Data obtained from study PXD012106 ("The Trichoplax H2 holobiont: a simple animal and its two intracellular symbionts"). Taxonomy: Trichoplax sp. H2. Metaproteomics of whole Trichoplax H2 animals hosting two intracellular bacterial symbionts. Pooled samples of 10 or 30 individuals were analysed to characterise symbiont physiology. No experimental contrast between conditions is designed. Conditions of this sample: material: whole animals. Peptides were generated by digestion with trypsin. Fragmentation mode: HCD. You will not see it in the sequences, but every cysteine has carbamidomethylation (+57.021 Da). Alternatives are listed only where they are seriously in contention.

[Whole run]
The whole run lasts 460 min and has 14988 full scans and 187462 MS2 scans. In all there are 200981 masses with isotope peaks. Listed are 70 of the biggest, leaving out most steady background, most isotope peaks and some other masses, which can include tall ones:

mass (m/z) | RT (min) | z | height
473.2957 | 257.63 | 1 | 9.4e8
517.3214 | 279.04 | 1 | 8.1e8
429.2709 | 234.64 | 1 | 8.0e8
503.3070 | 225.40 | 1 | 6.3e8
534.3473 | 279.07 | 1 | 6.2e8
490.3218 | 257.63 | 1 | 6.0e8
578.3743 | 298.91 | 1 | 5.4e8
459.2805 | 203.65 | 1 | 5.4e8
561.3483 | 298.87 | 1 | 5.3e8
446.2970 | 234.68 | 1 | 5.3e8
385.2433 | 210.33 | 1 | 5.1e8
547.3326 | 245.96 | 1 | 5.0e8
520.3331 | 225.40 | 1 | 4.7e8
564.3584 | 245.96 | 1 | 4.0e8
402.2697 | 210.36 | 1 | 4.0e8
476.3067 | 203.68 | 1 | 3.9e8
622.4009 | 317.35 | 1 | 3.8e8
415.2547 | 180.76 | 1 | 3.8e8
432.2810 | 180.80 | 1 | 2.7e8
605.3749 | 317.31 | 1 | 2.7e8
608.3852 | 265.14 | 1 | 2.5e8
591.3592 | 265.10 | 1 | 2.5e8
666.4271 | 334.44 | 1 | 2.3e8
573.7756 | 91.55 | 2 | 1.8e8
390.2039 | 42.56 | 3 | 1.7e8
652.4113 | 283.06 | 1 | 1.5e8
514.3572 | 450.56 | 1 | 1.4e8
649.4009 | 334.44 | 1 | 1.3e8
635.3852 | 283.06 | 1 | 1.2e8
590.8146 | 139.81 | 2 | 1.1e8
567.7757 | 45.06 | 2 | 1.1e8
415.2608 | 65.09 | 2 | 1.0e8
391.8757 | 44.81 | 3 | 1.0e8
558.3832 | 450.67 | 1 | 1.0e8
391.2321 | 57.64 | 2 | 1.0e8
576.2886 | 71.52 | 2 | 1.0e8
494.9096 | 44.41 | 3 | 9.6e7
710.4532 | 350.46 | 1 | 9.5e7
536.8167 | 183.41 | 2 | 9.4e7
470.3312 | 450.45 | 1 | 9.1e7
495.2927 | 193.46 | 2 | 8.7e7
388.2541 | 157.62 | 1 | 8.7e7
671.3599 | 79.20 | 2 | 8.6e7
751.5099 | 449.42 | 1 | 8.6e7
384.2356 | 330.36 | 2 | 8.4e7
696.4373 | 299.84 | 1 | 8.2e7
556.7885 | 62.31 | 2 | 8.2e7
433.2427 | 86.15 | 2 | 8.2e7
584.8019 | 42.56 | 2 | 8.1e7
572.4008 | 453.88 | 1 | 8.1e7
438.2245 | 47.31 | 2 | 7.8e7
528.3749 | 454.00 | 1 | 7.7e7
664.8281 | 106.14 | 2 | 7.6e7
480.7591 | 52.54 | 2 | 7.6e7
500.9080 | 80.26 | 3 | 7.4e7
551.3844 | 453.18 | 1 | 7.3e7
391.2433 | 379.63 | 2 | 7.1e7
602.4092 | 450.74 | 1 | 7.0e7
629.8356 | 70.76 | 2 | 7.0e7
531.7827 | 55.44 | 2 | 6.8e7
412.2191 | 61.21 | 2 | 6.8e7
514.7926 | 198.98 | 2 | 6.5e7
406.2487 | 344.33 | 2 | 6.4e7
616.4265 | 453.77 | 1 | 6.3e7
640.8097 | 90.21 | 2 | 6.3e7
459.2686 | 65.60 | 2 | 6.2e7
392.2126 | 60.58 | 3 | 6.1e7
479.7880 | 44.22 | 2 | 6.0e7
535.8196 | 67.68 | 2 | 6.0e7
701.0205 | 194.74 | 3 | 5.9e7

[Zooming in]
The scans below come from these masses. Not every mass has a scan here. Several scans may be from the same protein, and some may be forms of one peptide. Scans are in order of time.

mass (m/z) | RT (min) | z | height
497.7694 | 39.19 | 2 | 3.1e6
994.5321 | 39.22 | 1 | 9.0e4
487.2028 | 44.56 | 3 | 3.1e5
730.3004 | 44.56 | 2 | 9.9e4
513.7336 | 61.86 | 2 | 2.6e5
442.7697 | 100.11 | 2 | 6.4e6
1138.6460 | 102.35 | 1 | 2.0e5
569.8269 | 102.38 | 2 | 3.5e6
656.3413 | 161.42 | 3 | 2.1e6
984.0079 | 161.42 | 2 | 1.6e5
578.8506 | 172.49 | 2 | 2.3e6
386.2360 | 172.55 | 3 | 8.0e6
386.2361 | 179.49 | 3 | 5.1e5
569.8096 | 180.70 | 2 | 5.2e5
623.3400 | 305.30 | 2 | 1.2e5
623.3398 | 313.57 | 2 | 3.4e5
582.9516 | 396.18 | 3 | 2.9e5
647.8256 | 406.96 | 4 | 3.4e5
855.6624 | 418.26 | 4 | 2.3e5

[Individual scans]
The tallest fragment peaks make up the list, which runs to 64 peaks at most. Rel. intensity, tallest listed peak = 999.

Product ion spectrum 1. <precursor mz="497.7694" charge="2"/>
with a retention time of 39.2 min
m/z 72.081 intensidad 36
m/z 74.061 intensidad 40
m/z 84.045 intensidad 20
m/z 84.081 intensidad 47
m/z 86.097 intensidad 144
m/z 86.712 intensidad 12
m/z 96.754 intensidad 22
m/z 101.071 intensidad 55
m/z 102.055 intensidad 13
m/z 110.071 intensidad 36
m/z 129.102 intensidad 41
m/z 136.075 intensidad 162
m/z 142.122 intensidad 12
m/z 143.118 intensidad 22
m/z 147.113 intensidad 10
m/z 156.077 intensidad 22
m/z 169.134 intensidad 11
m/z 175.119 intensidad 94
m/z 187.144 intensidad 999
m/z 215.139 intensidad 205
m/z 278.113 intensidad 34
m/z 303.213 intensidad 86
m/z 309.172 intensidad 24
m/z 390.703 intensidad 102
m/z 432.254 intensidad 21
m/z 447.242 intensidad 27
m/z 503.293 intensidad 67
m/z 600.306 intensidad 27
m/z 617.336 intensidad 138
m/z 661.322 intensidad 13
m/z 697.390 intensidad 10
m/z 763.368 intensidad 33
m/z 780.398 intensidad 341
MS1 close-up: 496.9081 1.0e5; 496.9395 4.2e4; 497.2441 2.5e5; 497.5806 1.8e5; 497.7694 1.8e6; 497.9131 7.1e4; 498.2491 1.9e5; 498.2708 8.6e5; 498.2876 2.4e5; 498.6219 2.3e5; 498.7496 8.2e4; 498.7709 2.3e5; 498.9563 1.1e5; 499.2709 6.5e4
Candidate sequences:
1. TIYNAEKR (0.99)
Interpreted peaks: y1 (175.12) | y2 (303.21) | y3 (432.25) | y4 (503.29) | y5 (617.34) | y5++ (309.17) | y6 (780.40) | y6++ (390.70) | y7++ (447.24) | b2 (215.14) | y5-NH3 (600.31) | y6-NH3 (763.37) | a1 (74.06) | a2 (187.14) | int(YN) (278.11) | imm(E-H2O) (84.05) | imm(K-NH3) (84.08) | imm(L/I) (86.10) | imm(E) (102.06) | imm(Y) (136.08)

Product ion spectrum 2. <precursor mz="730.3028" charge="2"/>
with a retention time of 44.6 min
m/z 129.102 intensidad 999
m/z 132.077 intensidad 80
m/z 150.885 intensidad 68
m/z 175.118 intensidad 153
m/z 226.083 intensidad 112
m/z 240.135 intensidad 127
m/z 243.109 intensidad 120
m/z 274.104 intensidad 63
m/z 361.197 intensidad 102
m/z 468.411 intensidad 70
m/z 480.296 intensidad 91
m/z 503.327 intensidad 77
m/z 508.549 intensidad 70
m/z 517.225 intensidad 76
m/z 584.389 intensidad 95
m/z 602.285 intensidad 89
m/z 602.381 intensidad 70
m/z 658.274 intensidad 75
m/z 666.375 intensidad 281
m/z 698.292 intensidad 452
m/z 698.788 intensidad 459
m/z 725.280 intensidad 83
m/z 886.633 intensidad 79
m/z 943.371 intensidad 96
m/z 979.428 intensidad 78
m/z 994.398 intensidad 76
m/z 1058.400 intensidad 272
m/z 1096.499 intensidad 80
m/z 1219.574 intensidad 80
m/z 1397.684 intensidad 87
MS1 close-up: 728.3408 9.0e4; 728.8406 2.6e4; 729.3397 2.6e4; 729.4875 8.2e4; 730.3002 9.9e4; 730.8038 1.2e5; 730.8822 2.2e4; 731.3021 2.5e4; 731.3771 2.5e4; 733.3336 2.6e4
Candidate sequences:
1. SGEKDAFENM[Oxidation]CR (0.99)
Interpreted peaks: y1 (175.12) | y7 (943.37) | y8 (1058.40) | y10++ (658.27) | b3 (274.10) | b5 (517.23) | y8-CH4SO (994.40)

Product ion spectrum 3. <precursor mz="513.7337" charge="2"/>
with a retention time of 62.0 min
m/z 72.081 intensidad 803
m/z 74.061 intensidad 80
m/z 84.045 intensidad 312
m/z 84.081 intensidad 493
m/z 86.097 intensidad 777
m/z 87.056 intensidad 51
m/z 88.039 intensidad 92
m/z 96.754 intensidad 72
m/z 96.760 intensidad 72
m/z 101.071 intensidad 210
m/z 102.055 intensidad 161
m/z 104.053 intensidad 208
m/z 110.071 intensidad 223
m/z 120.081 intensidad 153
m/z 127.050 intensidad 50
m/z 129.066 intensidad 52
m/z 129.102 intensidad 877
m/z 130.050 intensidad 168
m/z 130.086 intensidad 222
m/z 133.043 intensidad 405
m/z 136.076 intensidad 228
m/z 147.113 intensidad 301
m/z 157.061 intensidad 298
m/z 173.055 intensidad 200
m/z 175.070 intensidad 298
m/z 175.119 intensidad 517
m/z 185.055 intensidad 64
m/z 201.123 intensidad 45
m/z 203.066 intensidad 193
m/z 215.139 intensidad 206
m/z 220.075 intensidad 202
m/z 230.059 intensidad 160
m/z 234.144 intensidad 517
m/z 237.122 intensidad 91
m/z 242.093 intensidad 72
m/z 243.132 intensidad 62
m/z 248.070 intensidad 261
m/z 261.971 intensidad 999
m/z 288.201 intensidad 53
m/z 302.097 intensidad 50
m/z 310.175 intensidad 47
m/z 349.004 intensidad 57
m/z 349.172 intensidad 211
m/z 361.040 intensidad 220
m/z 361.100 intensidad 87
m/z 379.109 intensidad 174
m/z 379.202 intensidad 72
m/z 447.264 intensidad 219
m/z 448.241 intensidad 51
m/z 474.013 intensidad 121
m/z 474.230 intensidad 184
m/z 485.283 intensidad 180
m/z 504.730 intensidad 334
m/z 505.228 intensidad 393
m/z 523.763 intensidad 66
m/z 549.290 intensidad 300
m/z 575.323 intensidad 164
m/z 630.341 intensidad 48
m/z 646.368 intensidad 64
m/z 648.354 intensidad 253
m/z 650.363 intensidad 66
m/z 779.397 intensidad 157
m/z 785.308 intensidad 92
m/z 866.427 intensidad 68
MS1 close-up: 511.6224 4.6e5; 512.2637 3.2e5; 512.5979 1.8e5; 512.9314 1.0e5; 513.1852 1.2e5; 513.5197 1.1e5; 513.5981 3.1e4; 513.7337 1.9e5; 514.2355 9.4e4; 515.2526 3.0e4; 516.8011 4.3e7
Candidate sequences:
1. CSMVTVDSK (0.99)
Interpreted peaks: y1 (147.11) | y2 (234.14) | y3 (349.17) | y4 (448.24) | y5 (549.29) | y6 (648.35) | y7 (779.40) | y8 (866.43) | b2 (248.07) | b3 (379.11) | y1-H2O (129.10) | y1-NH3 (130.09) | y6-H2O (630.34) | b2-H2O (230.06) | b3-H2O (361.10) | a1 (133.04) | a2 (220.08) | prec-H2O++ (504.73) | imm(V) (72.08) | imm(T) (74.06) | imm(K-NH3) (84.08) | imm(D) (88.04) | imm(M) (104.05) | prec-H2O++ isotope (505.23)

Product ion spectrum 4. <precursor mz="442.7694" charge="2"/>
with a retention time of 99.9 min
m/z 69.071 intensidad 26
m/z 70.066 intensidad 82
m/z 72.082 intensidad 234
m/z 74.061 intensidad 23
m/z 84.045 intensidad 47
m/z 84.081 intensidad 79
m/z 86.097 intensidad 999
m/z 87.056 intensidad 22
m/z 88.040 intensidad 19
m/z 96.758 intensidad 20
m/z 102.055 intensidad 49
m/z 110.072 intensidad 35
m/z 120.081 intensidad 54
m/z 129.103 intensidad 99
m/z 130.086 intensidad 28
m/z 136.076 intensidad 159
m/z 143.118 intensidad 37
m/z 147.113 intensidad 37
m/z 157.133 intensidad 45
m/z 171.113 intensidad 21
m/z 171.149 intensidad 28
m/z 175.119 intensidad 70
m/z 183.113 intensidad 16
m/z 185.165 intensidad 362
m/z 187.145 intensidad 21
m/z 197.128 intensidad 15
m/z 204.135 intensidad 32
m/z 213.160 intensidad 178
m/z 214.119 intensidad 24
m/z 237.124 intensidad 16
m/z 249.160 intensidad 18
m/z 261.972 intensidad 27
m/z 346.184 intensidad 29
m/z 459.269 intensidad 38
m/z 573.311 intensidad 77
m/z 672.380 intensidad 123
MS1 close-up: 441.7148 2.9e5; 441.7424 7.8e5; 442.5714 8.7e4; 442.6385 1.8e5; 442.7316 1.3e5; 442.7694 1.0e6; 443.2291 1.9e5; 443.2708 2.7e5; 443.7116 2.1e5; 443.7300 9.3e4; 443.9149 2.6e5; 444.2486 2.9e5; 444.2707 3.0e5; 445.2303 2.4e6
Candidate sequences:
1. IVVNLNGR (0.99)
Interpreted peaks: y1 (175.12) | y3 (346.18) | y4 (459.27) | y5 (573.31) | y6 (672.38) | b2 (213.16) | a2 (185.17) | int(VN) (214.12) | imm(V) (72.08) | imm(L/I) (86.10) | imm(N) (87.06)

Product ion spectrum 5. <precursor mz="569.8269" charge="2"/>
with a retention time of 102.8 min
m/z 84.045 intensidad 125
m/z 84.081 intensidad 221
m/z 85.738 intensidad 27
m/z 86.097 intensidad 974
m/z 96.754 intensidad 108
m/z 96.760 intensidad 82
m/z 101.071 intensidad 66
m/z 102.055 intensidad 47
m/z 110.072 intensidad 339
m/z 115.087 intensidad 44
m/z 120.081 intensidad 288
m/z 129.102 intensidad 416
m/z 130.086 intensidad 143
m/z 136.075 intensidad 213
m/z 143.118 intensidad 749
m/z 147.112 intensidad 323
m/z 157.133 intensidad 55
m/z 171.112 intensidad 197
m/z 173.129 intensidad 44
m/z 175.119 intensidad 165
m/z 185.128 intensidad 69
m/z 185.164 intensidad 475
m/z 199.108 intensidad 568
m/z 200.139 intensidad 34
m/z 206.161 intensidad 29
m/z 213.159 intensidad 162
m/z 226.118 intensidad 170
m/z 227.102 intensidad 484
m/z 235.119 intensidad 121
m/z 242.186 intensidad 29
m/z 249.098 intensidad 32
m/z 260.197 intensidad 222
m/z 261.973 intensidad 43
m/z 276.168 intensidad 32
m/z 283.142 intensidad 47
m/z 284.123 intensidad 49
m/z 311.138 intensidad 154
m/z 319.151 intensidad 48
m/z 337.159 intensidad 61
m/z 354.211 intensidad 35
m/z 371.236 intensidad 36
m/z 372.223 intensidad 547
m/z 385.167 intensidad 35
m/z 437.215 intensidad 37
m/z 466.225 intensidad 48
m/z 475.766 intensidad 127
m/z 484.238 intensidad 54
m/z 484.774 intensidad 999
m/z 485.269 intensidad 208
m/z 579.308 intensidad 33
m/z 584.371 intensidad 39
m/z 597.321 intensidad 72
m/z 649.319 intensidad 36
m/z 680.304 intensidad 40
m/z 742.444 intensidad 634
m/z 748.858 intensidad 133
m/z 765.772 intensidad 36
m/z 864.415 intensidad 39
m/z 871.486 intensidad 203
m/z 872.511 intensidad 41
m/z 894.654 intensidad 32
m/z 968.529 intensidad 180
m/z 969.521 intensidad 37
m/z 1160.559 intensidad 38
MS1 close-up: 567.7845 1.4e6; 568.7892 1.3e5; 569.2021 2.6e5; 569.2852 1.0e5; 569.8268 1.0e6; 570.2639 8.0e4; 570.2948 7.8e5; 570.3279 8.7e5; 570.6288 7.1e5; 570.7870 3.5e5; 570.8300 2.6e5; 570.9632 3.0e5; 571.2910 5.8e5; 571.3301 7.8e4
Candidate sequences:
1. AVPEGTVLPQK (0.99)
Interpreted peaks: y1 (147.11) | y3 (372.22) | y5 (584.37) | y7 (742.44) | y8 (871.49) | y9 (968.53) | y9++ (484.77) | b2 (171.11) | y1-H2O (129.10) | y1-NH3 (130.09) | y3-H2O (354.21) | y9-H2O++ (475.77) | a2 (143.12) | int(VL-CO) (185.16) | int(PE-CO) (199.11) | int(VL) (213.16) | int(PQ) (226.12) | int(PE) (227.10) | int(PEG) (284.12) | int(PEGTV) (484.24) | int(PEGTVL) (597.32) | imm(E-H2O) (84.05) | imm(K-NH3) (84.08) | imm(L/I) (86.10) | imm(Q) (101.07) | imm(E) (102.06)

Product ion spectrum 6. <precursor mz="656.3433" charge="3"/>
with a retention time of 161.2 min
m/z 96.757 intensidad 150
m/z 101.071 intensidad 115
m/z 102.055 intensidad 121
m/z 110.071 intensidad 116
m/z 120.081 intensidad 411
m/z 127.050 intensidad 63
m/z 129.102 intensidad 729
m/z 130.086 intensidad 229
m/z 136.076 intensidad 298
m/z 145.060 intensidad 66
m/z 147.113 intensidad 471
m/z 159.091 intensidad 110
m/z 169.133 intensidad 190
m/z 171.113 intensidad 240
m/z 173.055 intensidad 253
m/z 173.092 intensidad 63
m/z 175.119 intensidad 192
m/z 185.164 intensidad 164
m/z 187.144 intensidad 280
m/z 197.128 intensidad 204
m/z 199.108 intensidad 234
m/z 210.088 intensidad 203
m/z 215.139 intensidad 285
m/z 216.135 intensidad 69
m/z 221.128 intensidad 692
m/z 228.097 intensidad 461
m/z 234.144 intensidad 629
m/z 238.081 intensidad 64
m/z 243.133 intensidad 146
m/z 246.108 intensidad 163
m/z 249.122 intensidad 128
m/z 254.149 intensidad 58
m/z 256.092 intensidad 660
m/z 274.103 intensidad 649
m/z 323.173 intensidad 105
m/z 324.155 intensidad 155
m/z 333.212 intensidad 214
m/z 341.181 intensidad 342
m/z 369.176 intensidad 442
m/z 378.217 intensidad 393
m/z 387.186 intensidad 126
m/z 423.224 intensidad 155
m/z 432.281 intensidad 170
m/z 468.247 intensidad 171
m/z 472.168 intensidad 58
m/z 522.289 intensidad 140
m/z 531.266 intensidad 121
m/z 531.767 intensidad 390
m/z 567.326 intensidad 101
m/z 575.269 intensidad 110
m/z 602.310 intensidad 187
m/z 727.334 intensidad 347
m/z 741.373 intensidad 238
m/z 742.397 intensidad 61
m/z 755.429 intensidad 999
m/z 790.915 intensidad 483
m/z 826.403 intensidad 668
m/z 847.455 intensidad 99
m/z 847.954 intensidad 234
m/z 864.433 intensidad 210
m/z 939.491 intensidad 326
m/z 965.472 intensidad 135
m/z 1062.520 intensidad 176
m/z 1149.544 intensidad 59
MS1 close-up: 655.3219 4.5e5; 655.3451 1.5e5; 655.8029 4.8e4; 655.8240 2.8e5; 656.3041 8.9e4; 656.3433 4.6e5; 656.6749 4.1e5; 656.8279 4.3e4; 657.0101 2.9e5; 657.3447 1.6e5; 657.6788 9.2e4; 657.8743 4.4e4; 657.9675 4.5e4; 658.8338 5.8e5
Candidate sequences:
1. DGTLVVRPDSGDPPEVVSK (0.99)
Interpreted peaks: y1 (147.11) | y2 (234.14) | y3 (333.21) | y4 (432.28) | y7 (755.43) | y7++ (378.22) | y15++ (790.92) | y16++ (847.46) | b2 (173.06) | b3 (274.10) | b4 (387.19) | y1-H2O (129.10) | y1-NH3 (130.09) | y2-H2O (216.14) | b3-H2O (256.09) | b4-H2O (369.18) | b5-H2O (468.25) | a2 (145.06) | a3 (246.11) | int(PPE) (324.16) | int(PPEV) (423.22) | int(PDSGD) (472.17) | int(PPEVV) (522.29) | imm(E) (102.06)

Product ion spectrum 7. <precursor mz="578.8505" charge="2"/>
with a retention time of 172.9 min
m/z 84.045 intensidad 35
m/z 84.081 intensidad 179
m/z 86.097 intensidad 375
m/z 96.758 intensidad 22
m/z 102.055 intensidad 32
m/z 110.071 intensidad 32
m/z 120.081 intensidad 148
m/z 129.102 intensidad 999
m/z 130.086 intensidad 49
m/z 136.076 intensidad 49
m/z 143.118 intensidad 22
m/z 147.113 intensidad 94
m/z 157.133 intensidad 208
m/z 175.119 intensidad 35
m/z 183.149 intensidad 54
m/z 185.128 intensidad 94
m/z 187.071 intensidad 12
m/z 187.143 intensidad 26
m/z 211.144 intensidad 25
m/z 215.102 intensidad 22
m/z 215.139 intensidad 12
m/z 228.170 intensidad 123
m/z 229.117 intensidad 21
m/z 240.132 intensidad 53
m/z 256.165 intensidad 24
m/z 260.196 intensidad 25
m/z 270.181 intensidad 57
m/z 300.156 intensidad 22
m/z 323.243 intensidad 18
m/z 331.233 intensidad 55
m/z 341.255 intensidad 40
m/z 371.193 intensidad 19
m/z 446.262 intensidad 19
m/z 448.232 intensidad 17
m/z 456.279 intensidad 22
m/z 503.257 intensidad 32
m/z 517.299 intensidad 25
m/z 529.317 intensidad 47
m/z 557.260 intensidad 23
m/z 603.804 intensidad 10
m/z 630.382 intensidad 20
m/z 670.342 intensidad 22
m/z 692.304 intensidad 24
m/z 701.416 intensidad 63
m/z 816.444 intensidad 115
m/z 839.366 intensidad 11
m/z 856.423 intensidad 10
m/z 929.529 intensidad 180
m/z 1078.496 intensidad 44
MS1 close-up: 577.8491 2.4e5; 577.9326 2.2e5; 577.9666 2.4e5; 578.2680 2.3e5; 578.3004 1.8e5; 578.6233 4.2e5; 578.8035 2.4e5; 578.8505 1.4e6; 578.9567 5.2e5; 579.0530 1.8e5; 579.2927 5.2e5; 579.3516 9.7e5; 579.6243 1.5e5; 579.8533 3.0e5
Candidate sequences:
1. VKIDALADALK (0.99)
Interpreted peaks: y1 (147.11) | y2 (260.20) | y3 (331.23) | y4 (446.26) | y5 (517.30) | y6 (630.38) | y7 (701.42) | y8 (816.44) | y9 (929.53) | y10++ (529.32) | b2 (228.17) | b3 (341.26) | b4 (456.28) | y1-H2O (129.10) | y1-NH3 (130.09) | b2-NH3 (211.14) | b3-H2O (323.24) | int(ALA) (256.17) | int(IDA) (300.16) | int(DALA) (371.19) | imm(K-NH3) (84.08) | imm(L/I) (86.10)
Likely co-fragmented peptide: ALVDEKPAAFEDCLR (3+, m/z 578.62): y1 (175.12) | b2 (185.13) | y3 (448.23) | y5 (692.30) | y6 (839.37) | y9 (1078.50)

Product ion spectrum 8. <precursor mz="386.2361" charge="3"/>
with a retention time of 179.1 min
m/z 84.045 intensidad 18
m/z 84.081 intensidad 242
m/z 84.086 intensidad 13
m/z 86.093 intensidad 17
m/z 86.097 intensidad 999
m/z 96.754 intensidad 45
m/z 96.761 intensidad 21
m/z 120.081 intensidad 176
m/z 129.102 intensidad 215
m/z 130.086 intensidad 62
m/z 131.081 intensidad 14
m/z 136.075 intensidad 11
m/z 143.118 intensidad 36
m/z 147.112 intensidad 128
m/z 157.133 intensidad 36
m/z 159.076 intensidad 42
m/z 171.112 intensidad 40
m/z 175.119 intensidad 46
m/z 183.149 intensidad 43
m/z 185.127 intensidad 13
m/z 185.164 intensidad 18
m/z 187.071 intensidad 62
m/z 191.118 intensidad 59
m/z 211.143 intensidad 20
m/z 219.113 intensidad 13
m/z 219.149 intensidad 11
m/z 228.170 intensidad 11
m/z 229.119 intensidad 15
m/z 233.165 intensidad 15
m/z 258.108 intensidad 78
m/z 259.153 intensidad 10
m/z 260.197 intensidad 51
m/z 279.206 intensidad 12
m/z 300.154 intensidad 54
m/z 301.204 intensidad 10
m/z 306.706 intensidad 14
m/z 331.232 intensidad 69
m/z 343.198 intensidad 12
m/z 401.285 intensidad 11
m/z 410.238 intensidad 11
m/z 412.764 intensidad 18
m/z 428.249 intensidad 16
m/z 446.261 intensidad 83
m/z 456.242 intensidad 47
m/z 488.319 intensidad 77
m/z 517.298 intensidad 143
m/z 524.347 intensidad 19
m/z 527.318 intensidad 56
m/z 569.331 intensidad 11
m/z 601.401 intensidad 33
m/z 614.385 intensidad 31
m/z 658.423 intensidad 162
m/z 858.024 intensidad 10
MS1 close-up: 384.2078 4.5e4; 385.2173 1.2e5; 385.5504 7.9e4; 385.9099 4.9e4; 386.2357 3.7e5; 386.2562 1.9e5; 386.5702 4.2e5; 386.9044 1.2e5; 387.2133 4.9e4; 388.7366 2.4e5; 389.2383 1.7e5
The same neutral mass as scan 7, at another charge, but 6 min later. The peaks in common include that scan's b2, y1, y2, y3, y4 and y5.
Candidate sequences:
1. VKIDALADALK (0.99)
Interpreted peaks: y1 (147.11) | y2 (260.20) | y3 (331.23) | y4 (446.26) | y5 (517.30) | y5++ (259.15) | b2 (228.17) | b5 (527.32) | y1-H2O (129.10) | y1-NH3 (130.09) | y4-H2O (428.25) | b2-NH3 (211.14) | int(AL-CO) (157.13) | int(DA-CO) (159.08) | int(AL) (185.13) | int(DA) (187.07) | int(ID) (229.12) | int(ADA) (258.11) | int(IDA) (300.15) | imm(K-NH3) (84.08) | imm(L/I) (86.10)

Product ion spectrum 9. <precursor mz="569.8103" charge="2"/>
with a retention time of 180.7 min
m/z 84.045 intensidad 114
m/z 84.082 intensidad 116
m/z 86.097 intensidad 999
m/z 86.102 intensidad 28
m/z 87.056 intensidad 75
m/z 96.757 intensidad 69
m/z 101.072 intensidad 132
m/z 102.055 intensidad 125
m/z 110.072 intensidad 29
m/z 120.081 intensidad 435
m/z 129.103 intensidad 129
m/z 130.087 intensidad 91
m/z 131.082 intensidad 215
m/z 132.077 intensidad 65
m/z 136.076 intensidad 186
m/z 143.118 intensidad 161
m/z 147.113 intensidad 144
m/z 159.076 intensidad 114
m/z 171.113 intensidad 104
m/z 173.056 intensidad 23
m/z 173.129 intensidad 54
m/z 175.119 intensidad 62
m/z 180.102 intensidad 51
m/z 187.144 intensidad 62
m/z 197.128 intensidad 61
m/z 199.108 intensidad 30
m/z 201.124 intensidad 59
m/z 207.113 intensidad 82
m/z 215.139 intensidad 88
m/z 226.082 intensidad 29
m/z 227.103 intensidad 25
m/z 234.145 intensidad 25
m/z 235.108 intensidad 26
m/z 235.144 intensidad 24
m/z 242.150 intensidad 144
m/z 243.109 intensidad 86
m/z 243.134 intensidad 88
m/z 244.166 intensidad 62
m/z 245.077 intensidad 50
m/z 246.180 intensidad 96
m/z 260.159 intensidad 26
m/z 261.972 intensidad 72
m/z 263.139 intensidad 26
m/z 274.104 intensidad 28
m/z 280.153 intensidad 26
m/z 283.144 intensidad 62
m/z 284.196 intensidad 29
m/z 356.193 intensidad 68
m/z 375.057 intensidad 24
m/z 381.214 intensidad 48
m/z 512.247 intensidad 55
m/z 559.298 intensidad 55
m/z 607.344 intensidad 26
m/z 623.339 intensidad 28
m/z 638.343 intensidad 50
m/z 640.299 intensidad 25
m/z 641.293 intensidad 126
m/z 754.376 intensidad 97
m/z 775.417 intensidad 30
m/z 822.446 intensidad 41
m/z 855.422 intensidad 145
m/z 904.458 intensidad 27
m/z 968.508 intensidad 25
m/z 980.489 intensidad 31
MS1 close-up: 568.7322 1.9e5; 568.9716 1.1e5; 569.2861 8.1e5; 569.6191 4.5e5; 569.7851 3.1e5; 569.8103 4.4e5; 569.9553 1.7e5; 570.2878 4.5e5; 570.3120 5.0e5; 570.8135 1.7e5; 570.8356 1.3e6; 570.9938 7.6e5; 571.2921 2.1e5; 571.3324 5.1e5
Candidate sequences:
1. GLLTLEYSSR (0.99)
Interpreted peaks: y1 (175.12) | y4 (512.25) | y5 (641.29) | y6 (754.38) | y7 (855.42) | y8 (968.51) | b2 (171.11) | b3 (284.20) | a2 (143.12) | imm(E-H2O) (84.05) | imm(L/I) (86.10) | imm(E) (102.06) | imm(Y) (136.08)
Likely co-fragmented peptide: SADELLEFSK (2+, m/z 569.79): y1 (147.11) | b2 (159.08) | y2 (234.15) | b3 (274.10) | y3 (381.21) | y5 (623.34) | y8 (980.49)

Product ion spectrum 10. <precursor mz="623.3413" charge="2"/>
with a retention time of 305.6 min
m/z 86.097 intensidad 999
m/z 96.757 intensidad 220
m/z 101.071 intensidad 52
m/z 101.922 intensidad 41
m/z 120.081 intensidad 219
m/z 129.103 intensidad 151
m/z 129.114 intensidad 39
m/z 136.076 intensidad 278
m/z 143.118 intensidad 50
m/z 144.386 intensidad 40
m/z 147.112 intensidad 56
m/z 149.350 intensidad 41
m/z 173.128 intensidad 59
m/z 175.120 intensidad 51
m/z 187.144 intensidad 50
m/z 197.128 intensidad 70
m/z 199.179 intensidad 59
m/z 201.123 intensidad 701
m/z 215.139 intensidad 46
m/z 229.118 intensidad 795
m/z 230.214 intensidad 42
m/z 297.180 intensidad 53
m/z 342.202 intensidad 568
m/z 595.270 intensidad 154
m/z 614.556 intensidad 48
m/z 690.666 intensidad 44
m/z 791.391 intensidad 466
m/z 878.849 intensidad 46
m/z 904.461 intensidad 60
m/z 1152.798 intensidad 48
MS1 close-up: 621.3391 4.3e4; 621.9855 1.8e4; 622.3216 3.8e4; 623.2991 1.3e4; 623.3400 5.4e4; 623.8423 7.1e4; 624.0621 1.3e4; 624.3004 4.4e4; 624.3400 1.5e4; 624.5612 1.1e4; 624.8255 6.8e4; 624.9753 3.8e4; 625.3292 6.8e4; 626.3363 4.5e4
Candidate sequences:
1. DLLIPVFEN[Deamidated]GK (0.85)
Interpreted peaks: y1 (147.11) | y5 (595.27) | y7 (791.39) | b2 (229.12) | b3 (342.20) | y1-H2O (129.10) | a2 (201.12) | int(PV) (197.13) | imm(L/I) (86.10) | imm(F) (120.08)

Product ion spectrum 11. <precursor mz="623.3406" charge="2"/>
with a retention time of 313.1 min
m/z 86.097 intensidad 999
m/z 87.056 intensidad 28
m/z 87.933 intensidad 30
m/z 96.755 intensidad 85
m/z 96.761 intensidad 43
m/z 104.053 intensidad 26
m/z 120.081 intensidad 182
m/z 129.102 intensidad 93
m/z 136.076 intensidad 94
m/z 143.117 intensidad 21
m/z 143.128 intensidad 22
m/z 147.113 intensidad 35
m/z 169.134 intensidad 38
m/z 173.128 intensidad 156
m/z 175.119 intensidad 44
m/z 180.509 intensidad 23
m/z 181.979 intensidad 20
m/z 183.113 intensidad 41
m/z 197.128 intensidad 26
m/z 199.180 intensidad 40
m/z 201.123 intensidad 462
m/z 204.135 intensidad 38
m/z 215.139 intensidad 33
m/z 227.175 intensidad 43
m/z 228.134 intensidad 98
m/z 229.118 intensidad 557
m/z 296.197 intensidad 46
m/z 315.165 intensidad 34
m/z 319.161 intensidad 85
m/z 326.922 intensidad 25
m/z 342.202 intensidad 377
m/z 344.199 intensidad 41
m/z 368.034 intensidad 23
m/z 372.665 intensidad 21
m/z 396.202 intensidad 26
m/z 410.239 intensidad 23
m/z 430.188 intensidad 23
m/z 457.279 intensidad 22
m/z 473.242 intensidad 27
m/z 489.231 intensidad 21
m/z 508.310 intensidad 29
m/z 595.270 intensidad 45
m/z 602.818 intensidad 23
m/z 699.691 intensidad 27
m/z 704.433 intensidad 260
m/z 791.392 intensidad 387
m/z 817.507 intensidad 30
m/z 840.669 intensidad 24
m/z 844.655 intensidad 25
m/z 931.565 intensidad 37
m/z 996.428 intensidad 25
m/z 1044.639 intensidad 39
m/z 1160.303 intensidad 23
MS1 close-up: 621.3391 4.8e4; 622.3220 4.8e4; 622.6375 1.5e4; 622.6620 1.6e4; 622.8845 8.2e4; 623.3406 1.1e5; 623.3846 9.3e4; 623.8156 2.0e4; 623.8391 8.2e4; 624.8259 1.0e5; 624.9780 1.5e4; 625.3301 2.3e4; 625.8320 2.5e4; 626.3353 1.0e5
The same precursor as scan 10, but 7 min later. Shared peaks include that scan's b2, b3, y1, y5 and y7.
Candidate sequences:
1. DLLIPVFEN[Deamidated]GK (0.98)
Interpreted peaks: y1 (147.11) | y2 (204.14) | y3 (319.16) | y5 (595.27) | y7 (791.39) | y7++ (396.20) | b2 (229.12) | b3 (342.20) | y1-H2O (129.10) | y4-H2O (430.19) | a2 (201.12) | int(PV-CO) (169.13) | int(PV) (197.13) | int(LL-CO) (199.18) | int(LL) (227.18) | int(PVF) (344.20) | int(IPVF) (457.28) | int(PVFE) (473.24) | imm(L/I) (86.10) | imm(F) (120.08)

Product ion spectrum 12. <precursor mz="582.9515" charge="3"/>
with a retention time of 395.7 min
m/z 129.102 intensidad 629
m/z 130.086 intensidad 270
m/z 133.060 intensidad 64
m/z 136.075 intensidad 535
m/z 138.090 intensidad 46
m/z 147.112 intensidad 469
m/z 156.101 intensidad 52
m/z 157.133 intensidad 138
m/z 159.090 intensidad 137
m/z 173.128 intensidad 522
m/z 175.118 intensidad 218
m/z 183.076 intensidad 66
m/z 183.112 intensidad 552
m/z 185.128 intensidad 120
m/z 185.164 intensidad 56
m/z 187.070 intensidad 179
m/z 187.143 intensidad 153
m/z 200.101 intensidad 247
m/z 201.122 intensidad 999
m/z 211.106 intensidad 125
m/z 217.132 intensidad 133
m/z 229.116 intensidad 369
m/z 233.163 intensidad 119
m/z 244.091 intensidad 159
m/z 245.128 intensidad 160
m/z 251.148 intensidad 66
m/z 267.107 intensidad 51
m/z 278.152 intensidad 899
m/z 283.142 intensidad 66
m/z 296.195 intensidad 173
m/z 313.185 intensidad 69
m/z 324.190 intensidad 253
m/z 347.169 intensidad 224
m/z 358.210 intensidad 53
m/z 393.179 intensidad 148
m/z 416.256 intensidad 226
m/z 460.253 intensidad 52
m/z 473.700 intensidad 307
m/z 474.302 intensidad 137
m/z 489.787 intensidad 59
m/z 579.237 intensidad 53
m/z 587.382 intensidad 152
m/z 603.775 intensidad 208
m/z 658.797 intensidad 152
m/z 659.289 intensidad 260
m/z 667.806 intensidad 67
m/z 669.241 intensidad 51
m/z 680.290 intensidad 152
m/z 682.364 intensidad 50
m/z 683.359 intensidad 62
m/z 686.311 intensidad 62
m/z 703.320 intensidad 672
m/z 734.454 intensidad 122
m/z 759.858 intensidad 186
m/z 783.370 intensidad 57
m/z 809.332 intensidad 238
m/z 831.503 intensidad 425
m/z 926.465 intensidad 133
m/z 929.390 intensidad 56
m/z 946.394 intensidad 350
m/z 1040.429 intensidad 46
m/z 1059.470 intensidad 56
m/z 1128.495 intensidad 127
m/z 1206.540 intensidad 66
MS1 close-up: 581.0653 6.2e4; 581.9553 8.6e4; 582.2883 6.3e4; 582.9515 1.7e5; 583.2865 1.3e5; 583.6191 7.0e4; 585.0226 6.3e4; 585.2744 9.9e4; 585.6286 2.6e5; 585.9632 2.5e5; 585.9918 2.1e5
Candidate sequences:
1. EVIAQFLHETADDMK (0.99)
Interpreted peaks: y1 (147.11) | y2 (278.15) | y3 (393.18) | y5 (579.24) | y6 (680.29) | y7 (809.33) | y8 (946.39) | y8++ (473.70) | y9 (1059.47) | y10 (1206.54) | y10++ (603.78) | y11++ (667.81) | y12++ (703.32) | y13++ (759.86) | b2 (229.12) | y1-H2O (129.10) | y1-NH3 (130.09) | y11-H2O++ (658.80) | y11-NH3++ (659.29) | b2-H2O (211.11) | b3-H2O (324.19) | a2 (201.12) | int(IA-CO) (157.13) | int(IA) (185.13) | int(AD) (187.07) | int(AQ) (200.10) | int(LH) (251.15) | int(HE) (267.11) | int(IAQ) (313.19) | int(AQF) (347.17) | int(IAQF) (460.25)

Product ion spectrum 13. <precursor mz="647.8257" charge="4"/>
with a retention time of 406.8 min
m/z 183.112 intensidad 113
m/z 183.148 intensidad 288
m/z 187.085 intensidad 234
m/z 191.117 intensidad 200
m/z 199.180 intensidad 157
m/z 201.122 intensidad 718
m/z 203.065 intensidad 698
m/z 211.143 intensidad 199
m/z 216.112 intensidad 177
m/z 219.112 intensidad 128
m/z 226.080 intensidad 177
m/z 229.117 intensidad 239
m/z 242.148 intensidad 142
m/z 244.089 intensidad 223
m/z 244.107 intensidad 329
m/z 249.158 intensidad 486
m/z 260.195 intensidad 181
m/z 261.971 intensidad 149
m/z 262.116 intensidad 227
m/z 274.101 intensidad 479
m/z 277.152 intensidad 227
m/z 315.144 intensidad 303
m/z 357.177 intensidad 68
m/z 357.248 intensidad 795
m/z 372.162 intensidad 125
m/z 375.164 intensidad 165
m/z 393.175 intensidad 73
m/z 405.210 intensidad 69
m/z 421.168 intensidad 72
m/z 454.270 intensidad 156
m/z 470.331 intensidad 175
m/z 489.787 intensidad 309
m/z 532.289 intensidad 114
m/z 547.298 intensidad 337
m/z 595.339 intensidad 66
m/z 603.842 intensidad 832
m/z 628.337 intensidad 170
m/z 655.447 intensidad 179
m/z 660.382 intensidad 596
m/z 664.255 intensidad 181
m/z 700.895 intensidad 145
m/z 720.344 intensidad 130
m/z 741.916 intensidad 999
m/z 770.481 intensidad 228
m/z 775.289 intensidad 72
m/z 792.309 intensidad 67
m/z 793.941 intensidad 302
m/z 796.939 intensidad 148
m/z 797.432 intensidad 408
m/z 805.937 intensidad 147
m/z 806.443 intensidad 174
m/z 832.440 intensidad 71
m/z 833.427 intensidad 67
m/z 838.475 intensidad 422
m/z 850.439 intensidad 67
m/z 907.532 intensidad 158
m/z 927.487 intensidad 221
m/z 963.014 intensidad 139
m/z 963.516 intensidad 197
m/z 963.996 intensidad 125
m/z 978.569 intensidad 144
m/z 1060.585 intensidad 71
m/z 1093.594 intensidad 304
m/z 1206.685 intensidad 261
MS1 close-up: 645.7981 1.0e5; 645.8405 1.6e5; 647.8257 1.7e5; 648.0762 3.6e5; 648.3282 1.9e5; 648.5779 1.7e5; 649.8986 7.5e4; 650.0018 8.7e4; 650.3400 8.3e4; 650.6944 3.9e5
Candidate sequences:
1. SDAFNEAGWQYILDAHDGKLPIK (0.99)
Interpreted peaks: y2 (260.20) | y3 (357.25) | y4 (470.33) | y6 (655.45) | y8 (907.53) | y8++ (454.27) | y9 (978.57) | y9++ (489.79) | y10 (1093.59) | y10++ (547.30) | y11 (1206.69) | y11++ (603.84) | y12++ (660.38) | y13++ (741.92) | y14++ (805.94) | y16++ (927.49) | y17++ (963.01) | b2 (203.07) | b3 (274.10) | b4 (421.17) | b6 (664.26) | b8 (792.31) | y14-H2O++ (796.94) | y14-NH3++ (797.43) | b8-NH3 (775.29) | a4 (393.18) | int(LP-CO) (183.15) | int(AF-CO) (191.12) | int(LD-CO) (201.12) | int(LP) (211.14) | int(GW-CO) (216.11) | int(AF) (219.11) | int(NE-H2O) (226.08) | int(LD) (229.12) | int(NE) (244.09) | int(GW) (244.11) | int(YI-CO) (249.16) | int(FN) (262.12) | int(YI) (277.15) | int(WQ) (315.14) | int(GWQ) (372.16) | int(QYI) (405.21) | y14++ isotope (806.44) | y17++ isotope (963.52)

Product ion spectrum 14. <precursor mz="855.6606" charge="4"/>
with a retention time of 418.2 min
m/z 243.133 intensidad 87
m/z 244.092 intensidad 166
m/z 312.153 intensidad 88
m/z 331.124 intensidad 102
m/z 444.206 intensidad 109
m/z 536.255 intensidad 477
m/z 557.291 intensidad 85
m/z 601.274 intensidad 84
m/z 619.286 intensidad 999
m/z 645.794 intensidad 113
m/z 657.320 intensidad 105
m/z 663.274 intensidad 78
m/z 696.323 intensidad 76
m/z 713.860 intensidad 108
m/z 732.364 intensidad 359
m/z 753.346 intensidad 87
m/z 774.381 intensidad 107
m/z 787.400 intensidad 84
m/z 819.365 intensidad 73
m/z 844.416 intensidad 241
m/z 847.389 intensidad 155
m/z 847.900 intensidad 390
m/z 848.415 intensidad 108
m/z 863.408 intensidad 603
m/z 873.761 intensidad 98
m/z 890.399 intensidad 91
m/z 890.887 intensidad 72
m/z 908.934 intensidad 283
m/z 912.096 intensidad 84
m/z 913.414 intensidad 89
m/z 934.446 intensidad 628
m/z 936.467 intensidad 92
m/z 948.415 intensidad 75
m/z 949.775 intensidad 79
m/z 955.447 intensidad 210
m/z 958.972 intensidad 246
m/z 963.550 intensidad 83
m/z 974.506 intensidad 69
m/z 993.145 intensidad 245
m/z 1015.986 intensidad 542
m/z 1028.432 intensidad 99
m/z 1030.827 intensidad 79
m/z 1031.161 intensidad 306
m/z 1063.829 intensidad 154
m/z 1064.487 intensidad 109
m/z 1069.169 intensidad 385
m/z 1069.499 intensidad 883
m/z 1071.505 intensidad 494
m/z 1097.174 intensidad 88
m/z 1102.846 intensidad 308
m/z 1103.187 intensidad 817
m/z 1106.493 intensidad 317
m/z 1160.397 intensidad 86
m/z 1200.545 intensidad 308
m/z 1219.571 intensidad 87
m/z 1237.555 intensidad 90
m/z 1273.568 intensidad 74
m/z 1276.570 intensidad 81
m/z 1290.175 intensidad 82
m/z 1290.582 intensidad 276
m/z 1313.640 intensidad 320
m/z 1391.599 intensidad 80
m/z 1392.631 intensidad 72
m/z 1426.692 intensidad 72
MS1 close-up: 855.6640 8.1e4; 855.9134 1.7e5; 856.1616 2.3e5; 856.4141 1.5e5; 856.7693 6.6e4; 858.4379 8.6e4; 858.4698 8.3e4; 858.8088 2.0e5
Candidate sequences:
1. ITDNLEDRFDAVDVENFLLEHAMLPTMDR (0.99)
Interpreted peaks: y5 (619.29) | y6 (732.36) | y7 (863.41) | y8 (934.45) | y9 (1071.51) | y9++ (536.26) | y10 (1200.55) | y11 (1313.64) | y11++ (657.32) | y12 (1426.69) | y12++ (713.86) | y13++ (787.40) | y14++ (844.42) | y15++ (908.93) | y17++ (1015.99) | y22+++ (873.76) | y23+++ (912.10) | y26+++ (1030.83) | y27+++ (1069.17) | y28+++ (1102.85) | b4 (444.21) | b5 (557.29) | b10 (1219.57) | b11 (1290.58) | b11++ (645.79) | y5-H2O (601.27) | b3-H2O (312.15) | b11-NH3 (1273.57) | int(LE) (243.13) | int(EN) (244.09) | int(TDN) (331.12) | y27+++ isotope (1069.50) | y28+++ isotope (1103.19)

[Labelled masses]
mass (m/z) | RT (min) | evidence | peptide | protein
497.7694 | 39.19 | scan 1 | TIYNAEKR | 40S ribosomal protein S15a (B3SDQ2)
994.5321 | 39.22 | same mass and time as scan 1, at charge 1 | TIYNAEKR | 40S ribosomal protein S15a (B3SDQ2)
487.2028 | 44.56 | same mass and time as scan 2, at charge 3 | SGEKDAFENM[Oxidation]CR | Nicotinamide phosphoribosyltransferase (B3RP13)
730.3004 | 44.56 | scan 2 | SGEKDAFENM[Oxidation]CR | Nicotinamide phosphoribosyltransferase (B3RP13)
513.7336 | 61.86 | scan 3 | CSMVTVDSK | Nicotinamide phosphoribosyltransferase (B3RP13)
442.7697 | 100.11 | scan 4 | IVVNLNGR | 40S ribosomal protein S15a (B3SDQ2)
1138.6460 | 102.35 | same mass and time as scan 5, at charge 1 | AVPEGTVLPQK | Nicotinamide phosphoribosyltransferase (B3RP13)
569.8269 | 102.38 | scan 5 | AVPEGTVLPQK | Nicotinamide phosphoribosyltransferase (B3RP13)
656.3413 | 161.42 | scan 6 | DGTLVVRPDSGDPPEVVSK | Nicotinamide phosphoribosyltransferase (B3RP13)
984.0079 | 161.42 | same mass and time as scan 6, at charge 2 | DGTLVVRPDSGDPPEVVSK | Nicotinamide phosphoribosyltransferase (B3RP13)
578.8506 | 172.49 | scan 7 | VKIDALADALK | 40S ribosomal protein S15a (B3SDQ2)
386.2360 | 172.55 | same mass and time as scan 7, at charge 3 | VKIDALADALK | 40S ribosomal protein S15a (B3SDQ2)
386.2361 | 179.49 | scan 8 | VKIDALADALK | 40S ribosomal protein S15a (B3SDQ2)
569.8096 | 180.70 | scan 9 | GLLTLEYSSR | Nicotinamide phosphoribosyltransferase (B3RP13)
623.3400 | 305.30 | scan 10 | DLLIPVFEN[Deamidated]GK | Nicotinamide phosphoribosyltransferase (B3RP13)
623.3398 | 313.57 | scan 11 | DLLIPVFEN[Deamidated]GK | Nicotinamide phosphoribosyltransferase (B3RP13)
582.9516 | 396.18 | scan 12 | EVIAQFLHETADDMK | Nicotinamide phosphoribosyltransferase (B3RP13)
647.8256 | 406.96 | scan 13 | SDAFNEAGWQYILDAHDGKLPIK | Nicotinamide phosphoribosyltransferase (B3RP13)
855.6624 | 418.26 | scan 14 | ITDNLEDRFDAVDVENFLLEHAMLPTMDR | Phosducin domain-containing protein (B3RV07)

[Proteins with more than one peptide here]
- Scans 1, 4, 7 and 8: 3 peptides of 40S ribosomal protein S15a (TRIADDRAFT_36840, B3SDQ2, Trichoplax adhaerens). These scans cover residues 2-20 and 61-68 of its 130 residues.
- Scans 2, 3, 5, 6, 9, 10, 11, 12 and 13: 8 peptides of Nicotinamide phosphoribosyltransferase (TRIADDRAFT_20412, B3RP13, Trichoplax adhaerens). These scans cover residues 82-104, 107-117, 159-173, 243-254, 290-308, 386-394, 413-422 and 438-448 of its 469 residues.